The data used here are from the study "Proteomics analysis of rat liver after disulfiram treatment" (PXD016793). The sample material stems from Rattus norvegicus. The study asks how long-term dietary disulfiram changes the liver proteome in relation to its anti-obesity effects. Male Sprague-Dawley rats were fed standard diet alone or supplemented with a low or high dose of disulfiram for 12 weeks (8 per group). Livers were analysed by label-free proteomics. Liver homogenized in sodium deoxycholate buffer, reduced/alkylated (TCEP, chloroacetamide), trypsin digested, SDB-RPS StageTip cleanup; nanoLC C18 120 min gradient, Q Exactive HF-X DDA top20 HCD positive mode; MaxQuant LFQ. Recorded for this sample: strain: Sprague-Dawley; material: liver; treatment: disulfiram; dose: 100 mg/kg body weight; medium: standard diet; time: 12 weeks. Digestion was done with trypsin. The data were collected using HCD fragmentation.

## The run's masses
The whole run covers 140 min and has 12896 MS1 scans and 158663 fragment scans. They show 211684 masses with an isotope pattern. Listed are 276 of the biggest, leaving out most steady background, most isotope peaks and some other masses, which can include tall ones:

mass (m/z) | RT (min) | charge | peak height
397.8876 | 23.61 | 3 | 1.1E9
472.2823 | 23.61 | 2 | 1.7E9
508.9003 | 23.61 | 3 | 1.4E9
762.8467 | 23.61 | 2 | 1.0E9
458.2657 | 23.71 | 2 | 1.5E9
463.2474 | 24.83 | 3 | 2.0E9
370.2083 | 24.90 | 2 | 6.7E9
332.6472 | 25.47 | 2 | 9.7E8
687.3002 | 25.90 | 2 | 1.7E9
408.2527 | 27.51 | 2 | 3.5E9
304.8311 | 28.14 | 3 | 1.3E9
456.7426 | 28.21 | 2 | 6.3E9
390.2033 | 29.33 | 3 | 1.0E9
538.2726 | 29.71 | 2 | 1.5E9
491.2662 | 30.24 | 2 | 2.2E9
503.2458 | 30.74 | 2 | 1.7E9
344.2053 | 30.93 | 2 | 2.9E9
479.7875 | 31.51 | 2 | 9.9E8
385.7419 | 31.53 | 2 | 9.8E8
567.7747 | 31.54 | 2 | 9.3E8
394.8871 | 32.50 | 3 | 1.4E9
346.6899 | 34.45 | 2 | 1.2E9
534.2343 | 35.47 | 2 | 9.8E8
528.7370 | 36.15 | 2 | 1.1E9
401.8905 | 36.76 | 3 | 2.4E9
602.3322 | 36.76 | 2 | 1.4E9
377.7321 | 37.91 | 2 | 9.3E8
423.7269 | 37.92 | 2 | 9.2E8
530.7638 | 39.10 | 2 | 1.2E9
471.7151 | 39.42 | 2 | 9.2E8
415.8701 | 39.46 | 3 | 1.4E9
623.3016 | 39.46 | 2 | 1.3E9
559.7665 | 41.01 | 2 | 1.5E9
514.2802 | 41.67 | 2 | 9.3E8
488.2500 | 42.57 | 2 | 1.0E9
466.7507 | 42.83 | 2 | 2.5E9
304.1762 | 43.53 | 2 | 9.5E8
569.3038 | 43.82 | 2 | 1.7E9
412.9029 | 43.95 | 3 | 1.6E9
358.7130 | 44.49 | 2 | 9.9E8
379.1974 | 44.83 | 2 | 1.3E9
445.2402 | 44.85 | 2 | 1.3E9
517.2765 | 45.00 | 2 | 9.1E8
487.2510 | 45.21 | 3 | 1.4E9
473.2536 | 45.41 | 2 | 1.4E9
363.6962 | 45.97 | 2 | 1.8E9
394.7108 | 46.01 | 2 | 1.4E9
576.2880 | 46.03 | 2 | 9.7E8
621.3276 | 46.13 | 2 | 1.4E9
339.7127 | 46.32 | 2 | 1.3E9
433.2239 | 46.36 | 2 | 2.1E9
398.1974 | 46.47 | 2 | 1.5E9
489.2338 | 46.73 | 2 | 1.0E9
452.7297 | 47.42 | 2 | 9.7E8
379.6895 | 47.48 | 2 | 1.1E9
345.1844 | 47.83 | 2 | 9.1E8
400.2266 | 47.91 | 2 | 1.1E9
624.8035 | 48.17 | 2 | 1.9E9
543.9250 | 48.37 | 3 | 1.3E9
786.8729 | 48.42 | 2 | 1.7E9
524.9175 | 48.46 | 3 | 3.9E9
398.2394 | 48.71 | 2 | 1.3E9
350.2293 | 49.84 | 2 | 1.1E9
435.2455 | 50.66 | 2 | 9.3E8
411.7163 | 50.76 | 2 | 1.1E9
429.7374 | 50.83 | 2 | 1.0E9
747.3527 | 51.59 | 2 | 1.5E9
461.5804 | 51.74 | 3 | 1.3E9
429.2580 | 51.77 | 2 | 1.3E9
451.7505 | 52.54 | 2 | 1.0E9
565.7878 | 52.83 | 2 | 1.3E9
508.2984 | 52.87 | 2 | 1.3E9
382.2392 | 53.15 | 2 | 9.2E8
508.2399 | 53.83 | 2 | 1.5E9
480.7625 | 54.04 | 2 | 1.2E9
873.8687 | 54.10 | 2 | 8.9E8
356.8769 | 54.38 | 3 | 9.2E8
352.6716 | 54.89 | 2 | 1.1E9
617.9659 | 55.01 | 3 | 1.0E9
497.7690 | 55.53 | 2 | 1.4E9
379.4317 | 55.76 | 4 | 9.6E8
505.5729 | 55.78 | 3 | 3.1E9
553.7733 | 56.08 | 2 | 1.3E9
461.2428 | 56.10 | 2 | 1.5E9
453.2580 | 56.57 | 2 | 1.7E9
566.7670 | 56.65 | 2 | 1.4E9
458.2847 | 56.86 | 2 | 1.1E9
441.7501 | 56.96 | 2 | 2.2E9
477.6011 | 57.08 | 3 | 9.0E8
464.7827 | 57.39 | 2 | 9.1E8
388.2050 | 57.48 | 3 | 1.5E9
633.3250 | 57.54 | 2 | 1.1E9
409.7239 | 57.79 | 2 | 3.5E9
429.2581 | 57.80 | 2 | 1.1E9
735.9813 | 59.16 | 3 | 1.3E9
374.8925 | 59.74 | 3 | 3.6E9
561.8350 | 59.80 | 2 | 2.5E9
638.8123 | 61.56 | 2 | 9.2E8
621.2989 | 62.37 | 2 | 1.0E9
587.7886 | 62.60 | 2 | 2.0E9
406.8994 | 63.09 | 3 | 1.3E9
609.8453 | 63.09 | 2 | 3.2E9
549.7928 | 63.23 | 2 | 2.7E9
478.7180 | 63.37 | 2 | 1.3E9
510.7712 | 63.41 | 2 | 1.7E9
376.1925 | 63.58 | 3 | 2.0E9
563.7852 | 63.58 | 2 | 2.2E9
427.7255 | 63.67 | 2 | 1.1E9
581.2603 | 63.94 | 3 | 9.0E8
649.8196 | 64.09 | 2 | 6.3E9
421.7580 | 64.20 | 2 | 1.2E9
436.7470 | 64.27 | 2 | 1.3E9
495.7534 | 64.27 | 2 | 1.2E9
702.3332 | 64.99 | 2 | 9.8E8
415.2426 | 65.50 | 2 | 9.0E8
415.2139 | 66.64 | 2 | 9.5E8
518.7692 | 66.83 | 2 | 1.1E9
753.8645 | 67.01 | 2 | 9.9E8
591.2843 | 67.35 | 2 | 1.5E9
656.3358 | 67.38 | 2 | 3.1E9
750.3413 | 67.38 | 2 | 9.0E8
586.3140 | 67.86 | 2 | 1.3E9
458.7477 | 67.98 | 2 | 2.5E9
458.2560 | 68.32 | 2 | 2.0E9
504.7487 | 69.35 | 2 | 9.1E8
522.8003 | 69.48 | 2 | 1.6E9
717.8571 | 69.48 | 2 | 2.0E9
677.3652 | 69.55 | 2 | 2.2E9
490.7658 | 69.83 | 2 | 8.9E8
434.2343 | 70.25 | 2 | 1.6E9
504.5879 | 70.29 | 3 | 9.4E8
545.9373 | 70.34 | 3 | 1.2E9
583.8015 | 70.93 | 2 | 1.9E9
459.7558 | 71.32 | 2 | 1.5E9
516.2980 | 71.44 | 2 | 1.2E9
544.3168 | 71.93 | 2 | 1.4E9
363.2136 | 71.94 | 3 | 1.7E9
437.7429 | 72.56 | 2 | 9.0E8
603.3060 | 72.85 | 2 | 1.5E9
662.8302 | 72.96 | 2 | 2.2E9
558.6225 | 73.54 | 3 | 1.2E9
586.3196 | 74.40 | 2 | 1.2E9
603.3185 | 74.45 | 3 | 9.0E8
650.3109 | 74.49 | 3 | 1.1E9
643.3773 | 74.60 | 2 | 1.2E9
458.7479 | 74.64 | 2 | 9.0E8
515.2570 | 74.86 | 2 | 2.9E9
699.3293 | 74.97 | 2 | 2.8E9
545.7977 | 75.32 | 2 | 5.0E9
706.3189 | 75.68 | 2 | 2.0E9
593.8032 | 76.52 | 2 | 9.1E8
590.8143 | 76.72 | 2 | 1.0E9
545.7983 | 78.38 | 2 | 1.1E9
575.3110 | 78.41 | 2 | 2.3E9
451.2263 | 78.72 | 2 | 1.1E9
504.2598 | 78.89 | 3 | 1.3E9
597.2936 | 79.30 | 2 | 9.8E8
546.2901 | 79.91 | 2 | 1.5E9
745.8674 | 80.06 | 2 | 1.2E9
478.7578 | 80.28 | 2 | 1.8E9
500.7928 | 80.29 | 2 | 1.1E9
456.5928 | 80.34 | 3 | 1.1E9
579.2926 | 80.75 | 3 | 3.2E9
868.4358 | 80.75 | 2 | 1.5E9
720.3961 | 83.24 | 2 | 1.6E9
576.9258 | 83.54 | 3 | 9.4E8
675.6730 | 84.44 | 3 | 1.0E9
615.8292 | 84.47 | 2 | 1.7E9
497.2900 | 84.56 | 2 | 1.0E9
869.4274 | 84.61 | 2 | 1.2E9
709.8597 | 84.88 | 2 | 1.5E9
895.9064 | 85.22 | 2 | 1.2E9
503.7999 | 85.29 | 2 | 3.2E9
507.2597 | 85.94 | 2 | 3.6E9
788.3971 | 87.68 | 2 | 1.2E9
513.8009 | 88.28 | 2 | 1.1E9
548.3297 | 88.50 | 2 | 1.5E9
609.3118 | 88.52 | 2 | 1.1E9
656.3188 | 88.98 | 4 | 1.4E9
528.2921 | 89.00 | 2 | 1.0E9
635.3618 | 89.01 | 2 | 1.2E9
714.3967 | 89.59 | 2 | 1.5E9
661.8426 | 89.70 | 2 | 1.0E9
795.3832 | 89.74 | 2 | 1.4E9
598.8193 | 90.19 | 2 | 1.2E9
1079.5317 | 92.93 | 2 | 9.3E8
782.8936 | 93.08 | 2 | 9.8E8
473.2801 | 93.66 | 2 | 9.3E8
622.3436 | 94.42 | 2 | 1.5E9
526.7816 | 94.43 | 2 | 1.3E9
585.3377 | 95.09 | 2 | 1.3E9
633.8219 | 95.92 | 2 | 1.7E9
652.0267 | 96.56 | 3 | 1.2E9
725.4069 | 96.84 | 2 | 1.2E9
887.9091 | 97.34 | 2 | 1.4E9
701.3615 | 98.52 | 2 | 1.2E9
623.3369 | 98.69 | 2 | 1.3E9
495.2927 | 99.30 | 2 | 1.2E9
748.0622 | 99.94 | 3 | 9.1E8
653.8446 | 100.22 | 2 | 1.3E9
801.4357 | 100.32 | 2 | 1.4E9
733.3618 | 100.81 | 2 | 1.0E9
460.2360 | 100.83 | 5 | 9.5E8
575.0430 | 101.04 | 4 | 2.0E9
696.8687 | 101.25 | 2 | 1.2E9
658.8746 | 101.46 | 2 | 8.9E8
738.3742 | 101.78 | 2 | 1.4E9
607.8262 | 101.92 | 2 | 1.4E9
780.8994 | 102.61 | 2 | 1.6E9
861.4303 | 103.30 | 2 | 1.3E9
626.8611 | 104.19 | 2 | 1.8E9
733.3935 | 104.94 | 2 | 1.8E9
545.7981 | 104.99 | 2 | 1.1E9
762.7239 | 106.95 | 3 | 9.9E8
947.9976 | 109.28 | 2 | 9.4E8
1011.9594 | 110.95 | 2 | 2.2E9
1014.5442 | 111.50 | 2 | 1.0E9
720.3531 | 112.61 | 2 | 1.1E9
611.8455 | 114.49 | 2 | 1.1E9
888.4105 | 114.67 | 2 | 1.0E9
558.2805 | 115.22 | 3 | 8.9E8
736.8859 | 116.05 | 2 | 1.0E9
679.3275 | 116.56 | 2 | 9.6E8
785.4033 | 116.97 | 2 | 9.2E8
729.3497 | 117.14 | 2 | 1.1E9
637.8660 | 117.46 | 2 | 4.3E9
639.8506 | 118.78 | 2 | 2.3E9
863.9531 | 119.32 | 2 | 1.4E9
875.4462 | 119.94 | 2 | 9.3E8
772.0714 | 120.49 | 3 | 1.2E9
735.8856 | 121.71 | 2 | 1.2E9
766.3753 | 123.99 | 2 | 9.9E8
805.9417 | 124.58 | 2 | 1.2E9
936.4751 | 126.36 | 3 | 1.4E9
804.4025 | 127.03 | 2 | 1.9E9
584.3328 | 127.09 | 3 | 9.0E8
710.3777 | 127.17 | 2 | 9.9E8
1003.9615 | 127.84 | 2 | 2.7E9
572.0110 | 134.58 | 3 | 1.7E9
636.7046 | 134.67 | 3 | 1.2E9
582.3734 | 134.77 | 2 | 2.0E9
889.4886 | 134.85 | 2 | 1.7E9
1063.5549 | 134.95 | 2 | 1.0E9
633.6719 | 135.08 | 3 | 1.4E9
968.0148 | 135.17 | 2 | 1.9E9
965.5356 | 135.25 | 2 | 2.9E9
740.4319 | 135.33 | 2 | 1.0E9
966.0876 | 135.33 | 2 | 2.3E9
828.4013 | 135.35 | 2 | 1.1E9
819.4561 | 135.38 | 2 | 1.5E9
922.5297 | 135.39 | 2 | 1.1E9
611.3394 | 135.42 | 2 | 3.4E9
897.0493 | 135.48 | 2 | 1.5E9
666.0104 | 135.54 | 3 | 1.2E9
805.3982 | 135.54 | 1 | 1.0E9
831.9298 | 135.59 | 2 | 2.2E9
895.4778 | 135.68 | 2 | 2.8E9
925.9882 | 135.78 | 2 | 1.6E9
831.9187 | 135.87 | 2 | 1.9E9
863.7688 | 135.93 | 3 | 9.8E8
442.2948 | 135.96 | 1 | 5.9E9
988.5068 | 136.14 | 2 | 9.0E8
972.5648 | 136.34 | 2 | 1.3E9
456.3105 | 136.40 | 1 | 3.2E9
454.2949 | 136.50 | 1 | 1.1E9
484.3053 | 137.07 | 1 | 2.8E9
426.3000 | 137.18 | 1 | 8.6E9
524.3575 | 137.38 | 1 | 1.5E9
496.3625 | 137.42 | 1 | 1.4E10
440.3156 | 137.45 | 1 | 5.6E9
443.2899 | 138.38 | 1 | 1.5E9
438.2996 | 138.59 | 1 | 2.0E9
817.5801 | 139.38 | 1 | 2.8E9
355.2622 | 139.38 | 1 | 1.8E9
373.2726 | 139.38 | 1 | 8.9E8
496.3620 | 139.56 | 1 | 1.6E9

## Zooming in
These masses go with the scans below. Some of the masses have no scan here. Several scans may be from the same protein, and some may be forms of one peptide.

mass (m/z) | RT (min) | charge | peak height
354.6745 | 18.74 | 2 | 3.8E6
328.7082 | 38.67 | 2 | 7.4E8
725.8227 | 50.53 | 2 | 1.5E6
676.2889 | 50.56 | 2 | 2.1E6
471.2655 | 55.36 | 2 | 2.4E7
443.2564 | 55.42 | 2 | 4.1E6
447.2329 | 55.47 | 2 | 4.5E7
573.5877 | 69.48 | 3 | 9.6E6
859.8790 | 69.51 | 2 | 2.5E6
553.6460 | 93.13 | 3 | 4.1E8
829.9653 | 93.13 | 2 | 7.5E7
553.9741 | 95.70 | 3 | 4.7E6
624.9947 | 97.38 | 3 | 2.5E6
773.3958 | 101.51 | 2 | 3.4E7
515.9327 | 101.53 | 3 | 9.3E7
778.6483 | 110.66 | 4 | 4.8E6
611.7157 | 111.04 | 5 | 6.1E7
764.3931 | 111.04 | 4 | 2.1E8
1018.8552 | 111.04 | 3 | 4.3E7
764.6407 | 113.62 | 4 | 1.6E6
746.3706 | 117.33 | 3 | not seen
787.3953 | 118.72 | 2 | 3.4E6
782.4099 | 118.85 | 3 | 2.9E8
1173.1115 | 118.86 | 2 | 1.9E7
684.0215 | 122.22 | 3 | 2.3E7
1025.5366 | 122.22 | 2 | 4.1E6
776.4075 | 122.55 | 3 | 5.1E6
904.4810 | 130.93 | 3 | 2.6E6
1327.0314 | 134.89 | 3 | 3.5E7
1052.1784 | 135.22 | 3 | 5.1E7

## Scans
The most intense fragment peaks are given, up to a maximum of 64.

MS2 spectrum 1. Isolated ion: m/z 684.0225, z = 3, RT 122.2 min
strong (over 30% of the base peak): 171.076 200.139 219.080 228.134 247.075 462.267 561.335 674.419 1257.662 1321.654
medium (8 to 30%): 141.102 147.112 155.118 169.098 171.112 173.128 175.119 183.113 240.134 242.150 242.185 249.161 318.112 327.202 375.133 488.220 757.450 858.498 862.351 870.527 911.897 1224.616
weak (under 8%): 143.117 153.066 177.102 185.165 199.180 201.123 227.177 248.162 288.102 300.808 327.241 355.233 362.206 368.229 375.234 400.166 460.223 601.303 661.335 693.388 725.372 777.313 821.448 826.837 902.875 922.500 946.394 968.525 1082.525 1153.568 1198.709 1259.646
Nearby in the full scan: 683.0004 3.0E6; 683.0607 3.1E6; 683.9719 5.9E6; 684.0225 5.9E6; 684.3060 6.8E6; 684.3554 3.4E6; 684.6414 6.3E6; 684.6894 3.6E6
Matched peaks:
| m/z | ion |
|---|---|
| 219.080 | a2 |
| 247.075 | b2 |
| 1321.654 | y12 |
| 462.267 | y4 |
| 561.335 | y5 |
| 674.419 | y6 |
| 1257.662 | y12-CH4SO |
| 242.150 | internal-AGL |
| 375.133 | b4 |
| 242.185 | internal-LK |
| 141.102 | internal-PA-CO |
| 183.113 | internal-SL-H2O |
| 169.098 | internal-PA |
| 175.119 | y1 |
| 488.220 | b5 |
| 171.112 | internal-GL |
| 757.450 | y7-CH4SO |
| 173.128 | internal-SL-CO |
| 240.134 | internal-PAA |
| 318.112 | b3 |
| 858.498 | y8-CH4SO |
| 1224.616 | y11 |
| 143.117 | internal-GL-CO |
| 821.448 | y7 |
| 375.234 | y3 |
| 922.500 | y8 |
| 201.123 | internal-SL |
| 355.233 | internal-AGLL |
| 460.223 | a5 |
| 968.525 | b10 |
| 199.180 | internal-LL-CO |
| 601.303 | b6 |
| 661.335 | y12 2+ |
| 368.229 | internal-KPAA |
| 1082.525 | y9 |
| 400.166 | internal-PAAC(+57.02) |
| 725.372 | y13 2+ |
| 227.177 | internal-LL |
| 1153.568 | y10 |
Leading candidate: DMAGLLKPAAC(+57.02)TM(+15.99)LVSSLR
Confidence: very high, 99%
Close rivals: none
Protein: Pyruvate carboxylase, mitochondrial (Pc, P52873)

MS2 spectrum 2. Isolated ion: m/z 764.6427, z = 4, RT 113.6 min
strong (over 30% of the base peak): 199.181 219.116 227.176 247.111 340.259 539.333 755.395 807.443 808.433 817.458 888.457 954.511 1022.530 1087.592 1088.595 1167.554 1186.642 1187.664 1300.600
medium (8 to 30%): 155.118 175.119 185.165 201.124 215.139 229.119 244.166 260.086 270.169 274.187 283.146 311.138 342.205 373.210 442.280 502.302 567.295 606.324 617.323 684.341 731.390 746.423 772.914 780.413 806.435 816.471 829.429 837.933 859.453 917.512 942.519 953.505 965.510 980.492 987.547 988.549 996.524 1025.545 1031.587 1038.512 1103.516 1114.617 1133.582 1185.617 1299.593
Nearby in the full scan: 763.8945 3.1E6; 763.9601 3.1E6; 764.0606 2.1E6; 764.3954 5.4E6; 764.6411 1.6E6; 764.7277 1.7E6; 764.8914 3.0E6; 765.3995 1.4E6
Matched peaks:
| m/z | ion |
|---|---|
| 888.457 | y16 2+ |
| 1167.554 | b10 |
| 175.119 | y1 |
| 342.205 | b3 |
| 996.524 | y9 |
| 567.295 | y10 2+ |
| 1133.582 | y10 |
| 1038.512 | b9 |
| 837.933 | y15 2+ |
| 780.413 | y14 2+ |
| 684.341 | y6 |
| 215.139 | a2 |
Leading candidate: LQ(+0.98)VEHTVTEEITDVDLVHAQIHVSEGR
Confidence: moderate, 80%
Close rivals: none
Protein: Pyruvate carboxylase, mitochondrial (Pc, P52873), if the peptide is right

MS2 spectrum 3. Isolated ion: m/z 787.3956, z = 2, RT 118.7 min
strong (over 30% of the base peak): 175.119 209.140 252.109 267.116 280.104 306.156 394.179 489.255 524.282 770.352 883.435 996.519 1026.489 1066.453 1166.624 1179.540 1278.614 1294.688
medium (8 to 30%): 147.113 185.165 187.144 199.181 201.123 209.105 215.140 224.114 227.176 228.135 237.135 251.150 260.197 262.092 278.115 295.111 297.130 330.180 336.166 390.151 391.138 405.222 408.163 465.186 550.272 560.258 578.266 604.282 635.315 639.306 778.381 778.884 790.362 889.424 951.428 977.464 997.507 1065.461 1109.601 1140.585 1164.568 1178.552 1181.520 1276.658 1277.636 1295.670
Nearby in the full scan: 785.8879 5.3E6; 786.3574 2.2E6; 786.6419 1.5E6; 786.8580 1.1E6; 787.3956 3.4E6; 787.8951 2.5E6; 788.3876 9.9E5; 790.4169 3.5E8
Matched peaks:
| m/z | ion |
|---|---|
| 1166.624 | y10 |
| 175.119 | y1 |
| 996.519 | y8 |
| 280.104 | b2 |
| 1294.688 | y11 |
| 252.109 | a2 |
| 524.282 | y4 |
| 883.435 | y7 |
| 770.352 | y6 |
| 408.163 | b3 |
| 578.266 | b5 |
| 465.186 | b4 |
| 262.092 | b2-H2O |
| 390.151 | b3-H2O |
| 778.884 | precursor-NH3 2+ |
| 778.381 | precursor-H2O 2+ |
| 639.306 | y5 |
| 550.272 | a5 |
| 227.176 | internal-LL |
| 1109.601 | y9 |
| 391.138 | b3-NH3 |
| 405.222 | y3-H2O |
| 199.181 | internal-LL-CO |
| 560.258 | b5-H2O |
Leading candidate: (+27.99)-NHQGLLLMDTTFR
Confidence: high, 90%
Close rivals: none
Protein: Pyruvate carboxylase, mitochondrial (Pc, P52873)

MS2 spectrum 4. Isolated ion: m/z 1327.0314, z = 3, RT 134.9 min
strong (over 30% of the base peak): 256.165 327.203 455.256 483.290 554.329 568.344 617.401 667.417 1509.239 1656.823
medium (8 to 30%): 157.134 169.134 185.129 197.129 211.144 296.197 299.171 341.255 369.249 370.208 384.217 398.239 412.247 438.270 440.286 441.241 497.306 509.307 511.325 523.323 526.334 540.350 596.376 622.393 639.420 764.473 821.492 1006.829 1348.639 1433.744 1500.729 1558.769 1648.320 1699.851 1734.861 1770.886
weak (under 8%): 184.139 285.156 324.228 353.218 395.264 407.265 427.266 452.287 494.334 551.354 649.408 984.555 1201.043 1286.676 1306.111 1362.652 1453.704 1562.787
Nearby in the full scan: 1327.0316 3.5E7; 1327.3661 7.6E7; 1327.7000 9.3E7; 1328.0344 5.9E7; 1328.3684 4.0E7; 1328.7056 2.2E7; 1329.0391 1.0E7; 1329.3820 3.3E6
Matched peaks:
| m/z | ion |
|---|---|
| 1656.823 | y30 2+ |
| 1509.239 | y27 2+ |
| 256.165 | b3 |
| 617.401 | y5 |
| 568.344 | b7 |
| 667.417 | b8 |
| 327.203 | internal-AIAA |
| 185.129 | b2 |
| 1648.320 | y30-NH3 2+ |
| 197.129 | internal-VP |
| 369.249 | b4 |
| 1770.886 | y15 |
| 440.286 | b5 |
| 821.492 | y7 |
| 1500.729 | y27-NH3 2+ |
| 296.197 | internal-VPV |
| 299.171 | internal-AAGV |
| 1558.769 | y28 2+ |
| 157.134 | a2 |
| 639.420 | a8 |
| 540.350 | a7 |
| 511.325 | b6 |
| 341.255 | a4 |
| 1433.744 | y12 |
| 211.144 | internal-PI |
| 169.134 | internal-VP-CO |
| 764.473 | b9 |
| 1699.851 | y14 |
| 407.265 | y3 |
| 324.228 | internal-PII |
| 395.264 | internal-VPVV |
| 1286.676 | y11 |
| 353.218 | internal-GVPV |
| 649.408 | b8-H2O |
| 984.555 | y8 |
| 1562.787 | y13 |
Leading candidate: AIAIAAGVPVVPGTNSPINSLHEAHEFSNTYGFPIIFK
Confidence: very high, 99%
Close rivals: none
Protein: Pyruvate carboxylase, mitochondrial (Pc, P52873)

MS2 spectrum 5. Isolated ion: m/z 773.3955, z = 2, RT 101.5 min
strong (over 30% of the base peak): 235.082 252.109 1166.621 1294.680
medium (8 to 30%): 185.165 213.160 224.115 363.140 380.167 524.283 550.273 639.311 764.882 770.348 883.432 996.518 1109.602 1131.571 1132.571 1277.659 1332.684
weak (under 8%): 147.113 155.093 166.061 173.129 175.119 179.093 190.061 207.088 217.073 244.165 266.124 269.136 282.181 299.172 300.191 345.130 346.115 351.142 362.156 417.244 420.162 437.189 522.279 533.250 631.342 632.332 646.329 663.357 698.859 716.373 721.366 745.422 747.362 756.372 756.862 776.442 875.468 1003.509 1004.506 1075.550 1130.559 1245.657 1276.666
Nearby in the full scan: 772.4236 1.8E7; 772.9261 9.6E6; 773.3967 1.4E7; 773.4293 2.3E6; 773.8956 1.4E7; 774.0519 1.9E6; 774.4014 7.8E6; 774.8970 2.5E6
Against scan 3, the neutral mass is about 28.00 Da lighter. The peaks in common include that scan's y4, y5, y6, y7, y8, y9, y10 and y11. Moved by the same mass: scan 3's b2 to 252.109, b3 to 380.167, b4 to 437.189, b5 to 550.273.
Matched peaks:
| m/z | ion |
|---|---|
| 252.109 | b2 |
| 1166.621 | y10 |
| 1294.680 | y11 |
| 235.082 | b2-NH3 |
| 996.518 | y8 |
| 883.432 | y7 |
| 524.283 | y4 |
| 380.167 | b3 |
| 1277.659 | y11-NH3 |
| 770.348 | y6 |
| 363.140 | b3-NH3 |
| 1109.602 | y9 |
| 550.273 | b5 |
| 224.115 | a2 |
| 764.882 | precursor-NH3 2+ |
| 639.311 | y5 |
| 437.189 | b4 |
| 420.162 | b4-NH3 |
| 175.119 | y1 |
| 663.357 | b6 |
| 716.373 | y12 2+ |
| 533.250 | b5-NH3 |
| 362.156 | b3-H2O |
| 266.124 | internal-HQ |
| 646.329 | b6-NH3 |
| 1276.666 | y11-H2O |
| 776.442 | b7 |
| 522.279 | a5 |
| 1004.506 | b9-H2O |
| 299.172 | internal-QGL |
Leading candidate: NHQGLLLMDTTFR
Confidence: very high, 99%
Close rivals: none
Protein: Pyruvate carboxylase, mitochondrial (Pc, P52873)

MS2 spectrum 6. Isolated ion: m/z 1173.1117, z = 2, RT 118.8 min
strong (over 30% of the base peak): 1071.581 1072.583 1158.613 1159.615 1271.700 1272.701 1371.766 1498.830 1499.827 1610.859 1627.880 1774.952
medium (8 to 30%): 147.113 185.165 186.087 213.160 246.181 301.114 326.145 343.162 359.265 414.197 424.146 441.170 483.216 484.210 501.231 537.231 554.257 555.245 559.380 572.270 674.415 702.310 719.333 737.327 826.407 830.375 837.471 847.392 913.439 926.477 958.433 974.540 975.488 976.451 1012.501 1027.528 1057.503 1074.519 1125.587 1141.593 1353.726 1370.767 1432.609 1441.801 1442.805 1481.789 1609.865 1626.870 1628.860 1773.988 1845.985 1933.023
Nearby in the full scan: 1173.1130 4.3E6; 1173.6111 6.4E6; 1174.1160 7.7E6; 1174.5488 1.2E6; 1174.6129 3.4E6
Matched peaks:
| m/z | ion |
|---|---|
| 1159.615 | y10 iso1 |
| 1272.701 | y11 iso1 |
| 1158.613 | y10 |
| 1072.583 | y9 iso1 |
| 1071.581 | y9 |
| 1498.830 | y14 |
| 1271.700 | y11 |
| 1610.859 | y15-NH3 iso1 |
| 1370.767 | y12 |
| 554.257 | b6-H2O |
| 702.310 | b7-NH3 |
| 1609.865 | y15-NH3 |
| 1442.805 | y13 iso1 |
| 555.245 | b6-NH3 |
| 343.162 | b3 |
| 414.197 | b4 |
| 572.270 | b6 |
| 559.380 | y5 |
| 246.181 | y2 |
| 719.333 | b7 |
| 1353.726 | y12-NH3 |
| 1441.801 | y13 |
| 830.375 | b8-NH3 |
| 1141.593 | y10-NH3 |
| 1626.870 | y15 |
| 974.540 | y8 |
| 837.471 | y7 |
| 186.087 | internal-NA |
| 147.113 | y1 |
| 1481.789 | y14-NH3 |
| 847.392 | b8 |
| 359.265 | y3 |
| 1057.503 | b11-NH3 |
| 1074.519 | b11 |
| 483.216 | b5-H2O |
| 958.433 | b10-NH3 |
| 674.415 | y6 |
| 185.165 | internal-VI-CO |
| 213.160 | internal-VI |
| 301.114 | internal-DNA |
| 501.231 | b5 |
Leading candidate: LDNASAFQGAVISPHYDSLLVK
Confidence: very high, 99%
Close rivals: none
Protein: Pyruvate carboxylase, mitochondrial (Pc, P52873)

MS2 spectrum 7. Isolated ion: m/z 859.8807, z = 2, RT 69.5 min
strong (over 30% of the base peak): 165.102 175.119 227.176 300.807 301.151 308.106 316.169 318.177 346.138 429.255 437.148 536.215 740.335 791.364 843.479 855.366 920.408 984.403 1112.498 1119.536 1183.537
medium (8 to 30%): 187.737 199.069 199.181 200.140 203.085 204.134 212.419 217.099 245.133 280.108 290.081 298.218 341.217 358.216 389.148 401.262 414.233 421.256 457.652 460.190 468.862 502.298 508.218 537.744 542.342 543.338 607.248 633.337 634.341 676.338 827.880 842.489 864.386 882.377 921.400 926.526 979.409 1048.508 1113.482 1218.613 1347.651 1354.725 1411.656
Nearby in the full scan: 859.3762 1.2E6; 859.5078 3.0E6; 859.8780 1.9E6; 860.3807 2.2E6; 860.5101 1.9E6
Matched peaks:
| m/z | ion |
|---|---|
| 437.148 | b3 |
| 308.106 | b2 |
| 855.366 | y7 |
| 920.408 | y8-CH4SO |
| 1183.537 | y10 |
| 984.403 | y8 |
| 175.119 | y1 |
| 1112.498 | y9 |
| 1119.536 | y10-CH4SO |
| 536.215 | b4 |
| 740.335 | y6 |
| 791.364 | y7-CH4SO |
| 864.386 | b7 |
| 827.880 | precursor-CH4SO 2+ |
| 1048.508 | y9-CH4SO |
| 676.338 | y6-CH4SO |
| 389.148 | internal-C(+57.02)EV |
| 979.409 | b8 |
| 1347.651 | y12-CH4SO |
| 421.256 | y3 |
| 508.218 | a4 |
| 1218.613 | y11-CH4SO |
| 1411.656 | y12 |
| 280.108 | a2 |
| 607.248 | b5 |
Leading candidate: FC(+57.02)EVAKEN(+0.98)GM(+15.99)DVFR
Confidence: very high, 99%
Close rivals: none
Protein: Pyruvate carboxylase, mitochondrial (Pc, P52873)

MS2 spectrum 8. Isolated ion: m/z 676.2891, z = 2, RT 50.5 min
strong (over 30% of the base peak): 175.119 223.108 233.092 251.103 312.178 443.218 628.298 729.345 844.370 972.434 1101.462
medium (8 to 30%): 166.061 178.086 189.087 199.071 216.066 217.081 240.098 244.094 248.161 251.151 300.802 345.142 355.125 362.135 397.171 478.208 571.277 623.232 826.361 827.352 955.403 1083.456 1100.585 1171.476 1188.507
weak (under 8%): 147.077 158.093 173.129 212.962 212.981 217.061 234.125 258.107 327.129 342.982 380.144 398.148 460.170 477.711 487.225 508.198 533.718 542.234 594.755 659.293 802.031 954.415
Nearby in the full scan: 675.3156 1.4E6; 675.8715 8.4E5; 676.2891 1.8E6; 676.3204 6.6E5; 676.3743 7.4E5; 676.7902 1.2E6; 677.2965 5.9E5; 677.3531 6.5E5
Matched peaks:
| m/z | ion |
|---|---|
| 844.370 | y7 |
| 729.345 | y6 |
| 175.119 | y1 |
| 972.434 | y8 |
| 628.298 | y5 |
| 223.108 | a2 |
| 233.092 | b2-H2O |
| 1101.462 | y9 |
| 251.103 | b2 |
| 312.178 | y2 |
| 443.218 | y3 |
| 1188.507 | y10 |
| 362.135 | b3-H2O |
| 955.403 | y8-NH3 |
| 217.081 | internal-SE |
| 240.098 | internal-EQ-H2O |
| 189.087 | internal-SE-CO |
| 571.277 | y4 |
| 199.071 | internal-SE-H2O |
| 244.094 | internal-QD |
| 345.142 | internal-SEQ |
| 826.361 | y7-H2O |
| 1083.456 | y9-H2O |
| 827.352 | y7-NH3 |
| 1171.476 | y10-NH3 |
| 623.232 | b5 |
| 478.208 | y8-NH3 2+ |
| 258.107 | internal-EQ |
| 380.144 | b3 |
| 542.234 | y9-H2O 2+ |
| 594.755 | y10 2+ |
| 508.198 | b4 |
| 327.129 | internal-SEQ-H2O |
| 954.415 | y8-H2O |
| 158.093 | y1-NH3 |
| 460.170 | internal-SEQD |
| 477.711 | y8-H2O 2+ |
Leading candidate: YSEQDTGQMHR
Confidence: very high, 99%
Close rivals: none
Protein: Pyruvate carboxylase, mitochondrial (Pc, P52873)

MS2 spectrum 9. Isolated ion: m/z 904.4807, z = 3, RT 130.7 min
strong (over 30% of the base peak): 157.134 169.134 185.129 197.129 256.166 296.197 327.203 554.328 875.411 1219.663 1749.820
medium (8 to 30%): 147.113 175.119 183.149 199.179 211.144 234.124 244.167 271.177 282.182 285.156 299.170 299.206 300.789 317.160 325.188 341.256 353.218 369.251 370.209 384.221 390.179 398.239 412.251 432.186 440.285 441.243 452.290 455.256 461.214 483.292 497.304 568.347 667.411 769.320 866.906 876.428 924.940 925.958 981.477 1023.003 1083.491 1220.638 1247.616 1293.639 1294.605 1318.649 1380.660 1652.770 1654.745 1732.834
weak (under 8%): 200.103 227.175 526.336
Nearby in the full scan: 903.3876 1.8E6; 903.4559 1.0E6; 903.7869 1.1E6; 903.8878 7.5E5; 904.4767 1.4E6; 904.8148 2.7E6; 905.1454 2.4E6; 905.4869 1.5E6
Compared with scan 4, this peptide measures about 1267.65 Da lighter. The peaks in common include that scan's b2, b3, b4, b5, b7 and b8. Moved by the same mass, divided by the ion's charge: that scan's y27 2+ to 875.411 (y16 2+ here), y28 2+ to 924.940 (y17 2+ here), y30 2+ to 1023.003 (y19 2+ here).
Matched peaks:
| m/z | ion |
|---|---|
| 1749.820 | y16 |
| 256.166 | b3 |
| 185.129 | b2 |
| 875.411 | y16 2+ |
| 296.197 | internal-VPV |
| 327.203 | internal-AIAA |
| 157.134 | a2 |
| 1293.639 | y11 |
| 568.347 | b7 |
| 353.218 | internal-GVPV |
| 1023.003 | y19 2+ |
| 299.170 | internal-AAGV |
| 667.411 | b8 |
| 432.186 | y3 |
| 369.251 | b4 |
| 440.285 | b5 |
| 1380.660 | y12 |
| 1083.491 | y9 |
| 769.320 | y6 |
| 924.940 | y17 2+ |
| 341.256 | a4 |
| 1652.770 | y15 |
| 325.188 | internal-PIN |
| 866.906 | y16-NH3 2+ |
| 200.103 | internal-AAG |
Leading candidate: AIAIAAGVPVVPGTNSPINSLHEAHEF
Confidence: very high, 99%
Close rivals: none
Protein: Pyruvate carboxylase, mitochondrial (Pc, P52873)

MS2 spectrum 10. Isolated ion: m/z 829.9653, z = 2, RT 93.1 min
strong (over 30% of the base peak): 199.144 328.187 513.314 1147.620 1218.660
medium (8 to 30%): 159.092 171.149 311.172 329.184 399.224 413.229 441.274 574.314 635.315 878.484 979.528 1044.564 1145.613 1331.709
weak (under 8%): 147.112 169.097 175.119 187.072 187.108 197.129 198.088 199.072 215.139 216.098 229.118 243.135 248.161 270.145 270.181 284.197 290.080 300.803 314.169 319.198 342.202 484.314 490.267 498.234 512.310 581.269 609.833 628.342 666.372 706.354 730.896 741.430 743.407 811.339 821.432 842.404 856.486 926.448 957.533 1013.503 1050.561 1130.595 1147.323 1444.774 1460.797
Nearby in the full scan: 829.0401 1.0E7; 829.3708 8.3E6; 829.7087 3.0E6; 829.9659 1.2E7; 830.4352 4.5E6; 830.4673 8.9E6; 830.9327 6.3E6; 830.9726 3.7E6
Matched peaks:
| m/z | ion |
|---|---|
| 1147.620 | y10 |
| 513.314 | y4 |
| 328.187 | b3 |
| 199.144 | b2 |
| 1218.660 | y11 |
| 574.314 | y10 2+ |
| 171.149 | a2 |
| 441.274 | b4 |
| 878.484 | y7 |
| 635.315 | internal-PATHLD |
| 979.528 | y8 |
| 342.202 | internal-VEI |
| 512.310 | b5 |
| 215.139 | internal-EI-CO |
| 229.118 | internal-VE |
| 609.833 | y11 2+ |
| 628.342 | y5 |
| 741.430 | y6 |
| 175.119 | y1 |
| 243.135 | internal-EI |
| 1460.797 | y13 |
| 1050.561 | y9 |
| 314.169 | internal-EIA |
| 484.314 | a5 |
| 666.372 | y12 2+ |
| 730.896 | y13 2+ |
| 1130.595 | y10-NH3 |
| 490.267 | y8 2+ |
| 270.145 | internal-PAT |
| 169.097 | internal-AP |
Leading candidate: VVEIAPATHLDPQLR
Confidence: very high, 99%
Close rivals: none
Protein: Pyruvate carboxylase, mitochondrial (Pc, P52873)
Apparently also in the isolation window: QSIWTSTISSHLATK (2+), giving y1 147.112, b2 216.098, y2 248.161, y3 319.198, b3 329.184, y7 743.407, y8 856.486, y9 957.533, y10 1044.564, y11 1145.613, y13 1444.774

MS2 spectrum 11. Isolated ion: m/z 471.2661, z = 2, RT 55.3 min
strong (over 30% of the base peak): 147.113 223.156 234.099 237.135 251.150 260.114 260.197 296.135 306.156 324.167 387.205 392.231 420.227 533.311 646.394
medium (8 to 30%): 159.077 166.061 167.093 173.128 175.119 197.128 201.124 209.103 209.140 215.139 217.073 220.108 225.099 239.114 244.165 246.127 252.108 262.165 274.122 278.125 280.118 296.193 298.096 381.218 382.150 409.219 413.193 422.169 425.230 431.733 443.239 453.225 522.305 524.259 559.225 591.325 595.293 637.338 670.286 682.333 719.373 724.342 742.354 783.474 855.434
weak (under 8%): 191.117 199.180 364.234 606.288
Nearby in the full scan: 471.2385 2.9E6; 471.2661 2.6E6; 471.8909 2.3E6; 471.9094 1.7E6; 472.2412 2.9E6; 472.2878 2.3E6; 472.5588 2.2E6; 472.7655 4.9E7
Matched peaks:
| m/z | ion |
|---|---|
| 533.311 | y4 |
| 646.394 | y5 |
| 147.113 | y1 |
| 296.135 | b2 |
| 392.231 | y6 2+ |
| 420.227 | y3 |
| 387.205 | internal-ILC(+57.02) |
| 260.197 | y2 |
| 409.219 | b3 |
| 278.125 | b2-H2O |
| 682.333 | b5 |
| 159.077 | b1 |
| 522.305 | b4 |
| 364.234 | internal-HIL |
Leading candidate: (+57.02)-THILC(+57.02)IK
Confidence: high, 90%
Close rivals: none
Protein: Pyruvate carboxylase, mitochondrial (Pc, P52873)

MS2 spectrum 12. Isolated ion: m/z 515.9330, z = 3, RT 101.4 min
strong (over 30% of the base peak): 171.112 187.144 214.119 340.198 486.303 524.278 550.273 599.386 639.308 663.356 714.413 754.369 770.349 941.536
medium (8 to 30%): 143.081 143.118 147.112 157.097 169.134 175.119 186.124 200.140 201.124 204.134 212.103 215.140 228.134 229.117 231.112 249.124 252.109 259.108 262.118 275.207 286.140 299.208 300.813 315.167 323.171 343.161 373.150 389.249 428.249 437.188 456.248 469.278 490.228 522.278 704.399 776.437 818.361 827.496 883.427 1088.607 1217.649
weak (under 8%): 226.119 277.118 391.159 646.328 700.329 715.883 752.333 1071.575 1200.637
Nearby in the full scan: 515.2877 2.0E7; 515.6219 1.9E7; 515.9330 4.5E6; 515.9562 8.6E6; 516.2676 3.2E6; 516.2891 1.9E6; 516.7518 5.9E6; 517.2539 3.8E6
Same neutral mass as scan 5, in a different charge state and at about the same time. Shared peaks include scan 5's b5, b6, b7, y1, y4, y5, y6 and y7.
Matched peaks:
| m/z | ion |
|---|---|
| 639.308 | y5 |
| 770.349 | y6 |
| 550.273 | b5 |
| 524.278 | y4 |
| 663.356 | b6 |
| 175.119 | y1 |
| 883.427 | y7 |
| 252.109 | b2 |
| 437.188 | b4 |
| 776.437 | b7 |
| 522.278 | a5 |
| 646.328 | b6-NH3 |
| 752.333 | y6-H2O |
Leading candidate: NHQGLLLMDTTFR
Confidence: very high, 99%
Close rivals: none
Protein: Pyruvate carboxylase, mitochondrial (Pc, P52873)
Apparently also in the isolation window: LGGVEFNIDLPNKK (3+), giving y1 147.112, b2 171.112, b3 228.134, y2 275.207, y3 389.249, y4 486.303, y5 599.386, y6 714.413, y7 827.496, y8 941.536, y9 1088.607, y10 1217.649

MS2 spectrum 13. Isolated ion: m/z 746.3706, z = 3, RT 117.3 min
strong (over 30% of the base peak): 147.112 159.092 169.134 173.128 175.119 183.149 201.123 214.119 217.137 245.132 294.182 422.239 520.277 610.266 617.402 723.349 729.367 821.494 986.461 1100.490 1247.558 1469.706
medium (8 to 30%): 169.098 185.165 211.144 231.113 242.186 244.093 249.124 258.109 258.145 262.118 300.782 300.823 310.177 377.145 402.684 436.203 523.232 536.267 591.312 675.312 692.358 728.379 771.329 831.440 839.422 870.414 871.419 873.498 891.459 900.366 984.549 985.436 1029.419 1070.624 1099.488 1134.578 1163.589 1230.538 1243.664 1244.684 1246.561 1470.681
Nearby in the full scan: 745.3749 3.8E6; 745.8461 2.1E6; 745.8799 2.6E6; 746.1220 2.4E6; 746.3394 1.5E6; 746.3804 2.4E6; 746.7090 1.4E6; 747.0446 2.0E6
Compared with scan 4, this peptide measures about 1741.98 Da lighter. Shared peaks include that scan's y5, y7 and y8.
Matched peaks:
| m/z | ion |
|---|---|
| 147.112 | y1 |
| 821.494 | y7 |
| 617.402 | y5 |
| 173.128 | a2 |
| 294.182 | y2 |
| 201.123 | b2 |
| 984.549 | y8 |
| 402.684 | b7 2+ |
Leading candidate: SLHEAHEFSNTYGFPIIFK
Confidence: high, 90%
Close rivals: none
Protein: Pyruvate carboxylase, mitochondrial (Pc, P52873)

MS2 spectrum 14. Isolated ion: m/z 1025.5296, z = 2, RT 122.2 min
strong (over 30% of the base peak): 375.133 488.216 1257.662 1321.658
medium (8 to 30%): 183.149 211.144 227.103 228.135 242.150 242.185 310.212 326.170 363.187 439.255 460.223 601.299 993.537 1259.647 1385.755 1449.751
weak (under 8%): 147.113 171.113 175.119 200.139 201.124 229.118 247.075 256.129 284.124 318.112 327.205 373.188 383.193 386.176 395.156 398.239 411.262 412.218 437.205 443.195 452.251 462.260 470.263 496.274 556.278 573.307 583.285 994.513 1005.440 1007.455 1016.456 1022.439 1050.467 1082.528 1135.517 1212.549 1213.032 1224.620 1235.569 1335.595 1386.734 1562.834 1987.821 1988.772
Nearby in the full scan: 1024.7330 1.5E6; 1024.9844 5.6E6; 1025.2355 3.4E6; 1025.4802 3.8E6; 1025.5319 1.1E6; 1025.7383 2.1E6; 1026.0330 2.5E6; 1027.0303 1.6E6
Same neutral mass as scan 1, at another charge and at about the same time. Shared peaks include scan 1's b2, b3, b4, b5, b6, y1, y9 and y12.
Matched peaks:
| m/z | ion |
|---|---|
| 1321.658 | y12 |
| 1257.662 | y12-CH4SO |
| 488.216 | b5 |
| 375.133 | b4 |
| 460.223 | a5 |
| 601.299 | b6 |
| 1449.751 | y13 |
| 1385.755 | y13-CH4SO |
| 242.150 | internal-AGL |
| 175.119 | y1 |
| 573.307 | a6 |
| 247.075 | b2 |
| 583.285 | b6-H2O |
| 318.112 | b3 |
| 1562.834 | y14 |
| 1082.528 | y9 |
| 373.188 | internal-MAGL |
Leading candidate: DMAGLLKPAAC(+57.02)TM(+15.99)LVSSLR
Confidence: very high, 99%
Close rivals: none
Protein: Pyruvate carboxylase, mitochondrial (Pc, P52873)

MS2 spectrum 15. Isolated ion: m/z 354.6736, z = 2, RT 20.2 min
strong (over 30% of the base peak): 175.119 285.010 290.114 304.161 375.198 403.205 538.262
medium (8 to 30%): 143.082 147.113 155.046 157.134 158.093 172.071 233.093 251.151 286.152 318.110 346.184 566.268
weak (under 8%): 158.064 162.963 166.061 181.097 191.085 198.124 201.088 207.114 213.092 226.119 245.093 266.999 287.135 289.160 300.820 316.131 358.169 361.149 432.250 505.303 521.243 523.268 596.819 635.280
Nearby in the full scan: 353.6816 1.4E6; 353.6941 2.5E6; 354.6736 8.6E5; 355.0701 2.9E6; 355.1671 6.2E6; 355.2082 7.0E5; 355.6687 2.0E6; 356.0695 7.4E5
Matched peaks:
| m/z | ion |
|---|---|
| 175.119 | y1 |
| 403.205 | y5 |
| 172.071 | internal-GGG |
| 566.268 | y6 |
| 158.093 | y1-NH3 |
| 143.082 | b2 |
| 346.184 | y4 |
| 289.160 | y3 |
Leading candidate: AAYGGGGR
Confidence: moderate, 80%
Close rivals: none
Protein: Pyruvate carboxylase, mitochondrial (Pc, P52873), if the peptide is right

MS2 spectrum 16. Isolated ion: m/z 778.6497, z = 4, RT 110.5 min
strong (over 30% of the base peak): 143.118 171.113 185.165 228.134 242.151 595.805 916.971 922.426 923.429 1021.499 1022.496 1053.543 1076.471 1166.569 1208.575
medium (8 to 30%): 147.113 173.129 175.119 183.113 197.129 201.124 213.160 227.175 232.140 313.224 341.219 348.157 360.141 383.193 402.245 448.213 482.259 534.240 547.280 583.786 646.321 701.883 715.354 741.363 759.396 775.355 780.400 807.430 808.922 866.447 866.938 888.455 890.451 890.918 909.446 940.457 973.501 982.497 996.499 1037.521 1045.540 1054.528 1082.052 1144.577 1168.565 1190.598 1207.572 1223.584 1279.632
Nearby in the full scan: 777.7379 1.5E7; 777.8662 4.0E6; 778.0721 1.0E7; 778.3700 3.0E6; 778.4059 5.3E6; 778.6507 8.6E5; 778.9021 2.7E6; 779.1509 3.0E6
Matched peaks:
| m/z | ion |
|---|---|
| 1166.569 | b10 |
| 242.151 | b2 |
| 916.971 | y16 2+ |
| 595.805 | y10 2+ |
| 1053.543 | y9 |
| 1021.499 | b18-NH3 2+ |
| 1190.598 | y10 |
| 175.119 | y1 |
| 232.140 | y2 |
| 866.447 | y15 2+ |
| 1037.521 | b9 |
| 759.396 | y13 2+ |
| 1144.577 | y20-NH3 2+ |
| 808.922 | y14 2+ |
| 807.430 | b7 |
| 341.219 | b3 |
| 982.497 | y8 |
| 741.363 | y6 |
| 547.280 | y5 |
| 448.213 | y4 |
| 973.501 | y17 2+ |
| 701.883 | y12 2+ |
| 1279.632 | b11 |
| 360.141 | internal-TEE |
| 313.224 | a3 |
| 583.786 | b10 2+ |
Leading candidate: LQVEHTVTEEITDVDLVHAQIH(+57.02)VSEGR
Confidence: high, 90%
Close rivals: none
Protein: Pyruvate carboxylase, mitochondrial (Pc, P52873)

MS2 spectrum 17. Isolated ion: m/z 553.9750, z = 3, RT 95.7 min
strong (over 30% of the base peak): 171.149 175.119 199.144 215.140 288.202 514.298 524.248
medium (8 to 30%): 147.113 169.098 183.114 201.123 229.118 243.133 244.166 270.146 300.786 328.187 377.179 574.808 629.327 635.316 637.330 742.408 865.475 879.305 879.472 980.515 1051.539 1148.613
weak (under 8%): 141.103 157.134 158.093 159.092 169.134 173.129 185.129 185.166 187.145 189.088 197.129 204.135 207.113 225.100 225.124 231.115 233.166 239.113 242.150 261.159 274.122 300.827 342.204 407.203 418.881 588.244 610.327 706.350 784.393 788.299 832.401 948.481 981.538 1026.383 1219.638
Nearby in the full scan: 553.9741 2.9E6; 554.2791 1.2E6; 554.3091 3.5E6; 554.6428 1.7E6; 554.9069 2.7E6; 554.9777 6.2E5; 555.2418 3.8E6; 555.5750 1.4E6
Against scan 10, this peptide measures about 0.99 Da heavier. Shared peaks include scan 10's b2, b3 and y1. Shifted by that mass: scan 10's y4 to 514.298, y5 to 629.327, y6 to 742.408, y7 to 879.472, y8 to 980.515.
Matched peaks:
| m/z | ion |
|---|---|
| 171.149 | a2 |
| 514.298 | y4 |
| 199.144 | b2 |
| 288.202 | y2 |
| 175.119 | y1 |
| 215.140 | internal-EI-CO |
| 1148.613 | y10 |
| 229.118 | internal-VE |
| 201.123 | internal-VE-CO |
| 742.408 | y6 |
| 574.808 | y10 2+ |
| 243.133 | internal-EI |
| 879.472 | y7 |
| 328.187 | b3 |
| 1051.539 | y9 |
| 635.316 | internal-PATHLD |
| 629.327 | y5 |
| 169.098 | internal-AP |
| 980.515 | y8 |
| 270.146 | internal-PAT |
| 610.327 | y11 2+ |
| 141.103 | internal-AP-CO |
| 225.124 | internal-EI-H2O |
| 239.113 | internal-TH |
| 407.203 | internal-PATH |
| 157.134 | internal-IA-CO |
| 342.204 | internal-VEI |
| 158.093 | y1-NH3 |
| 1219.638 | y11 |
| 185.129 | internal-IA |
Leading candidate: VVEIAPATHLDPQ(+0.98)LR
Confidence: very high, 98%
Close rivals: none
Protein: Pyruvate carboxylase, mitochondrial (Pc, P52873)

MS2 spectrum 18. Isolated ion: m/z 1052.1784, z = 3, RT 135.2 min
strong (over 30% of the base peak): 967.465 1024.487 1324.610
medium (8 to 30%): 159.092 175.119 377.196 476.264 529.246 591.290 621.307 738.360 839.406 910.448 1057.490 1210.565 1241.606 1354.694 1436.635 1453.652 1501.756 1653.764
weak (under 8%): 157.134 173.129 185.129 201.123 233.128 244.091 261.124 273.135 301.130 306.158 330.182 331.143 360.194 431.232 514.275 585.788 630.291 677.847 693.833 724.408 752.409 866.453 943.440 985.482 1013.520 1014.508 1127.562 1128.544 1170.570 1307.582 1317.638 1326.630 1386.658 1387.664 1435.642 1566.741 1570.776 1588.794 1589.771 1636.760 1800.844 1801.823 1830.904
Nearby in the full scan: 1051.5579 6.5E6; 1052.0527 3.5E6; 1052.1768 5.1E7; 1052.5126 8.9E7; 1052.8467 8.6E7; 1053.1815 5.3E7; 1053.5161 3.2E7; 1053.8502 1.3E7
Matched peaks:
| m/z | ion |
|---|---|
| 1024.487 | y10 |
| 967.465 | y9 |
| 1324.610 | y12 |
| 1210.565 | y11 |
| 1453.652 | y13 |
| 476.264 | y4 |
| 839.406 | y7 |
| 1354.694 | b12 |
| 1241.606 | b11 |
| 377.196 | y3 |
| 1501.756 | b13 |
| 910.448 | y8 |
| 738.360 | y6 |
| 1653.764 | y15 |
| 621.307 | b11 2+ |
| 591.290 | y5 |
| 175.119 | y1 |
| 1436.635 | y13-NH3 |
| 159.092 | imm W |
| 261.124 | internal-PY |
| 1570.776 | b14-H2O |
| 173.129 | internal-SI-CO |
| 1127.562 | b10 |
| 677.847 | b12 2+ |
| 360.194 | internal-PYV |
| 233.128 | internal-PY-CO |
| 185.129 | b2 |
| 157.134 | a2 |
| 1566.741 | y14 |
| 1013.520 | b9 |
| 201.123 | internal-SI |
| 1588.794 | b14 |
| 1307.582 | y12-NH3 |
| 866.453 | b8 |
| 273.135 | internal-NW-CO |
| 1435.642 | y13-H2O |
| 1830.904 | b16 |
| 1800.844 | y16 |
| 306.158 | y2 |
| 301.130 | internal-NW |
| 431.232 | internal-APYV |
| 752.409 | b7 |
| 244.091 | internal-EN |
Leading candidate: IAPYVAHNFNNLFSIENWGGATFDVAMR
Confidence: very high, 99%
Close rivals: none
Protein: Pyruvate carboxylase, mitochondrial (Pc, P52873)

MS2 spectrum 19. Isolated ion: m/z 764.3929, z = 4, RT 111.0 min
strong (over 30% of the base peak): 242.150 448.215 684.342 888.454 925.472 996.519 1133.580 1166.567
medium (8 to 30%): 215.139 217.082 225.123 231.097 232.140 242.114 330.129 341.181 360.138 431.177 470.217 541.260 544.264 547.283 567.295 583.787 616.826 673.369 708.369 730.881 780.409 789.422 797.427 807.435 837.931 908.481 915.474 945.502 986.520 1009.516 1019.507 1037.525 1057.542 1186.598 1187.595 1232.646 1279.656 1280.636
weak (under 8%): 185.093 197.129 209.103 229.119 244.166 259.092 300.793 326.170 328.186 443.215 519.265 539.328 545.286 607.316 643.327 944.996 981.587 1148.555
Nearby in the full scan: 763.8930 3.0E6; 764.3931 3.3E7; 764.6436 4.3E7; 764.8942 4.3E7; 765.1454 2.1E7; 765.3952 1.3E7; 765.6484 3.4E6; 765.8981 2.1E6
Against scan 16, the neutral mass is about 57.03 Da lighter. The peaks in common include that scan's b7, b9, b10, b10 2+, b11, y2, y4 and y5. Moved by the same mass, divided by the ion's charge: that scan's y6 to 684.342, y9 to 996.519, y10 to 1133.580, y10 2+ to 567.295, y12 2+ to 673.369.
Matched peaks:
| m/z | ion |
|---|---|
| 1166.567 | b10 |
| 1133.580 | y10 |
| 996.519 | y9 |
| 888.454 | y16 2+ |
| 242.150 | b2 |
| 684.342 | y6 |
| 448.215 | y4 |
| 1037.525 | b9 |
| 837.931 | y15 2+ |
| 567.295 | y10 2+ |
| 232.140 | y2 |
| 807.435 | b7 |
| 547.283 | y5 |
| 780.409 | y14 2+ |
| 730.881 | y13 2+ |
| 797.427 | y7 |
| 1279.656 | b11 |
| 908.481 | b8 |
| 583.787 | b10 2+ |
| 616.826 | y11 2+ |
| 360.138 | internal-TEE |
| 431.177 | internal-TDVD |
| 1232.646 | y11 |
| 708.369 | b6 |
| 231.097 | internal-TE |
| 789.422 | b7-H2O |
| 225.123 | b2-NH3 |
| 1019.507 | b9-H2O |
| 673.369 | y12 2+ |
| 217.082 | internal-TD |
| 215.139 | internal-IT |
| 945.502 | y17 2+ iso1 |
| 330.129 | internal-DVD |
| 1009.516 | y18 2+ |
| 607.316 | b5 |
| 1148.555 | b10-H2O |
| 944.996 | y17 2+ |
| 328.186 | internal-VDL |
| 443.215 | internal-DVDL |
| 197.129 | internal-IT-H2O |
| 229.119 | internal-VE |
| 209.103 | internal-HA |
| 259.092 | internal-EE |
| 519.265 | b9 2+ |
Leading candidate: LQVEHTVTEEITDVDLVHAQIHVSEGR
Confidence: very high, 99%
Close rivals: none
Protein: Pyruvate carboxylase, mitochondrial (Pc, P52873)

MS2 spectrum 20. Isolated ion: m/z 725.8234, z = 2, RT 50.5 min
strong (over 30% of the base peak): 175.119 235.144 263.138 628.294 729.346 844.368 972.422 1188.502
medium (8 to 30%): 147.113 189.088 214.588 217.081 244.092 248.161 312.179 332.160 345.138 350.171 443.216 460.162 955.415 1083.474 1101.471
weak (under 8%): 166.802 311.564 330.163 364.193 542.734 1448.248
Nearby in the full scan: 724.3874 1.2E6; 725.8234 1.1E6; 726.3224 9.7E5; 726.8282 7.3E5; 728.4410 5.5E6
Compared with scan 8, this peptide measures about 99.07 Da heavier. The two peak together, so the shorter may have broken off the longer in the ion source. Recurring here: scan 8's y2, y3, y5, y6, y7, y8, y9 and y10. Shifted by that mass: that scan's b2 to 350.171 (b3 here).
Matched peaks:
| m/z | ion |
|---|---|
| 235.144 | a2 |
| 1188.502 | y10 |
| 729.346 | y6 |
| 844.368 | y7 |
| 972.422 | y8 |
| 175.119 | y1 |
| 263.138 | b2 |
| 628.294 | y5 |
| 1101.471 | y9 |
| 312.179 | y2 |
| 217.081 | internal-SE |
| 443.216 | y3 |
| 244.092 | internal-QD |
| 460.162 | internal-SEQD |
| 1083.474 | y9-H2O |
| 955.415 | y8-NH3 |
| 332.160 | b3-H2O |
| 189.088 | internal-SE-CO |
| 350.171 | b3 |
| 345.138 | internal-SEQ |
| 542.734 | y9-NH3 2+ |
Leading candidate: VYSEQDTGQMHR
Confidence: very high, 99%
Close rivals: none
Protein: Pyruvate carboxylase, mitochondrial (Pc, P52873)

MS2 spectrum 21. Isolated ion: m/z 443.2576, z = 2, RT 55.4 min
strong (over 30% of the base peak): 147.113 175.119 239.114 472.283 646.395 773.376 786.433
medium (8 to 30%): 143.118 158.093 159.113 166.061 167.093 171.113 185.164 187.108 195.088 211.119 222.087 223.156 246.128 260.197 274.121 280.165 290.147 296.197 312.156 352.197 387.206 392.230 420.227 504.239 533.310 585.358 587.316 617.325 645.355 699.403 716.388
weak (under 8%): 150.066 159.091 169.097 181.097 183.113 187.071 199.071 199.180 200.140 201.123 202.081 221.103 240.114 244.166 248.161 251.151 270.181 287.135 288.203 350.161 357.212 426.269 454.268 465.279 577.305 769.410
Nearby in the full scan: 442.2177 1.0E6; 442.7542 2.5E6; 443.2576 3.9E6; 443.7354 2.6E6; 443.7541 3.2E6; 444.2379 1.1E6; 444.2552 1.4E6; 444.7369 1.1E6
Matched peaks:
| m/z | ion |
|---|---|
| 239.114 | b2 |
| 646.395 | y5 |
| 147.113 | y1 |
| 420.227 | y3 |
| 533.310 | y4 |
| 387.206 | internal-ILC(+57.02) |
| 392.230 | y6 2+ |
| 352.197 | b3 |
| 260.197 | y2 |
| 211.119 | a2 |
| 221.103 | b2-H2O |
| 465.279 | b4 |
Leading candidate: THILC(+57.02)IK selected as M+1
Confidence: very high, 99%
Close rivals: none
Protein: Pyruvate carboxylase, mitochondrial (Pc, P52873)

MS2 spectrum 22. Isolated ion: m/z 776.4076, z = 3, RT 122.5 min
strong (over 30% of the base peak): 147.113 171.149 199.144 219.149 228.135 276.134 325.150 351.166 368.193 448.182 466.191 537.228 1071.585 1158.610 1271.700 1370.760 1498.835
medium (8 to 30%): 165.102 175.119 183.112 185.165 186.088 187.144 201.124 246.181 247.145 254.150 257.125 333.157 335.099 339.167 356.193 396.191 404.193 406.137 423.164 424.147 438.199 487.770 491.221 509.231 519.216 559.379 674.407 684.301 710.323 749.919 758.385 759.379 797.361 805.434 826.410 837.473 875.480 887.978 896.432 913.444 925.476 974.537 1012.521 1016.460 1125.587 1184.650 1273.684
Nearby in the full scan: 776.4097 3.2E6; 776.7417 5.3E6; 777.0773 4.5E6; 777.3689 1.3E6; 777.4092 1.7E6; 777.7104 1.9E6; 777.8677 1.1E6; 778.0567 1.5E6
Relative to scan 6, this peptide measures about 18.01 Da lighter. Recurring here: scan 6's y6, y7, y8, y9, y10, y11, y12 and y14. Moved by the same mass: that scan's b3 to 325.150, b4 to 396.191.
Matched peaks:
| m/z | ion |
|---|---|
| 325.150 | b3 |
| 1071.585 | y9 |
| 1158.610 | y10 |
| 1271.700 | y11 |
| 228.135 | internal-GAV |
| 466.191 | b5-NH3 |
| 147.113 | y1 |
| 368.193 | a4 |
| 537.228 | b6-NH3 |
| 276.134 | internal-FQ |
| 1498.835 | y14 |
| 1370.760 | y12 |
| 246.181 | y2 |
| 396.191 | b4 |
| 974.537 | y8 |
| 837.473 | y7 |
| 201.124 | internal-IS |
| 559.379 | y5 |
| 749.919 | y14 2+ |
| 404.193 | internal-AFQG |
| 356.193 | internal-QGAV |
| 805.434 | y15-NH3 2+ |
| 257.125 | internal-QGA |
| 487.770 | y8 2+ |
| 674.407 | y6 |
| 186.088 | internal-NA |
| 183.112 | a2 |
| 333.157 | internal-FQG |
| 684.301 | b7-NH3 |
Leading candidate: LD(-18.01)NASAFQGAVISPHYDSLLVK
Confidence: high, 85%
Close rivals: none
Protein: Pyruvate carboxylase, mitochondrial (Pc, P52873)

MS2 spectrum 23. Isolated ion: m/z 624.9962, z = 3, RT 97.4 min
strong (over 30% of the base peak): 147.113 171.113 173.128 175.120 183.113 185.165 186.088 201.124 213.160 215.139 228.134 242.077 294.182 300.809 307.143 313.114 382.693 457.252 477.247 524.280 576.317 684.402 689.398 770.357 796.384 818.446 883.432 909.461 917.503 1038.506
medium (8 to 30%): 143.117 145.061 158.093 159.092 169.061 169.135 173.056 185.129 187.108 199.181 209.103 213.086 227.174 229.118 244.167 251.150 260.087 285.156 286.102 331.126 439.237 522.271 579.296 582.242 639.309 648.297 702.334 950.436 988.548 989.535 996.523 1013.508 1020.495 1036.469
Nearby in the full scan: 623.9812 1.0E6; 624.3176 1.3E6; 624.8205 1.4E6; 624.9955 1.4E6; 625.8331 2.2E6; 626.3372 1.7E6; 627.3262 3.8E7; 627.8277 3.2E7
Relative to scan 12, the neutral mass is about 327.19 Da heavier. Shared peaks include that scan's y1, y4, y5, y6 and y7. Shifted by that mass: scan 12's b2 to 579.296 (b5 here).
Matched peaks:
| m/z | ion |
|---|---|
| 175.120 | y1 |
| 883.432 | y7 |
| 770.357 | y6 |
| 524.280 | y4 |
| 382.693 | b7 2+ |
| 171.113 | b2 |
| 996.523 | y8 |
| 143.117 | a2 |
| 639.309 | y5 |
| 158.093 | y1-NH3 |
| 579.296 | b5 |
| 439.237 | b8 2+ |
Leading candidate: AVRN(+0.98)HQGLLLMDTTFR
Confidence: high, 90%
Close rivals: none
Protein: Pyruvate carboxylase, mitochondrial (Pc, P52873)

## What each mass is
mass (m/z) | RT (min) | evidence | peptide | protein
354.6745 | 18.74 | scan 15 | AAYGGGGR (uncertain) | Pc, if the peptide is right
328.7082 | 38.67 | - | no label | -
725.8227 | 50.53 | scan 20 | VYSEQDTGQMHR | Pc
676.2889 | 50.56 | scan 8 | YSEQDTGQMHR | Pc
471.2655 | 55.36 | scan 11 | (+57.02)-THILC(+57.02)IK | Pc
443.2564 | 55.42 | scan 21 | THILC(+57.02)IK selected as M+1 | Pc
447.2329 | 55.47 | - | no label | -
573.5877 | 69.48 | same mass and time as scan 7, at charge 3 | FC(+57.02)EVAKEN(+0.98)GM(+15.99)DVFR | Pc
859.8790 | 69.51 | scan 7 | FC(+57.02)EVAKEN(+0.98)GM(+15.99)DVFR | Pc
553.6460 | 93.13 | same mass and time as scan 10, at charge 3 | VVEIAPATHLDPQLR | Pc
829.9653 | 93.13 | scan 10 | VVEIAPATHLDPQLR | Pc
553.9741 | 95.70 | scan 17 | VVEIAPATHLDPQ(+0.98)LR | Pc
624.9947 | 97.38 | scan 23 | AVRN(+0.98)HQGLLLMDTTFR | Pc
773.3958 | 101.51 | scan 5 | NHQGLLLMDTTFR | Pc
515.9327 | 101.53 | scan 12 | NHQGLLLMDTTFR | Pc
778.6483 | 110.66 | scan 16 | LQVEHTVTEEITDVDLVHAQIH(+57.02)VSEGR | Pc
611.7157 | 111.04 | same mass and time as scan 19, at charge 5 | LQVEHTVTEEITDVDLVHAQIHVSEGR | Pc
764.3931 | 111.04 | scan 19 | LQVEHTVTEEITDVDLVHAQIHVSEGR | Pc
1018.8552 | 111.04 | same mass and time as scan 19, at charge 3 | LQVEHTVTEEITDVDLVHAQIHVSEGR | Pc
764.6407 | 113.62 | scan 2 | LQ(+0.98)VEHTVTEEITDVDLVHAQIHVSEGR (uncertain) | Pc, if the peptide is right
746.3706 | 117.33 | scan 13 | SLHEAHEFSNTYGFPIIFK | Pc
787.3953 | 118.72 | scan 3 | (+27.99)-NHQGLLLMDTTFR | Pc
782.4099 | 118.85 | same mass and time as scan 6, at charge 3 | LDNASAFQGAVISPHYDSLLVK | Pc
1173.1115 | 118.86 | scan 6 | LDNASAFQGAVISPHYDSLLVK | Pc
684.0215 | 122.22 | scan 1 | DMAGLLKPAAC(+57.02)TM(+15.99)LVSSLR | Pc
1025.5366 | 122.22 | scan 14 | DMAGLLKPAAC(+57.02)TM(+15.99)LVSSLR | Pc
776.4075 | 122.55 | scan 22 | LD(-18.01)NASAFQGAVISPHYDSLLVK | Pc
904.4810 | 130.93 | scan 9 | AIAIAAGVPVVPGTNSPINSLHEAHEF | Pc
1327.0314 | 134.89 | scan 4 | AIAIAAGVPVVPGTNSPINSLHEAHEFSNTYGFPIIFK | Pc
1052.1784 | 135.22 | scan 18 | IAPYVAHNFNNLFSIENWGGATFDVAMR | Pc

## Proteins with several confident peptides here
- Scans 1, 3, 4, 5, 6, 7, 8, 9, 10, 11, 12, 13, 14, 16, 17, 18, 19, 20, 21, 22 and 23: 14 peptides of Pyruvate carboxylase, mitochondrial (Pc, P52873). These scans cover residues 66-77, 157-194, 274-288, 329-355, 407-428, 556-571, 590-617, 662-675 and 735-760 of its 1178 residues. Scans 2 and 15 may belong here too.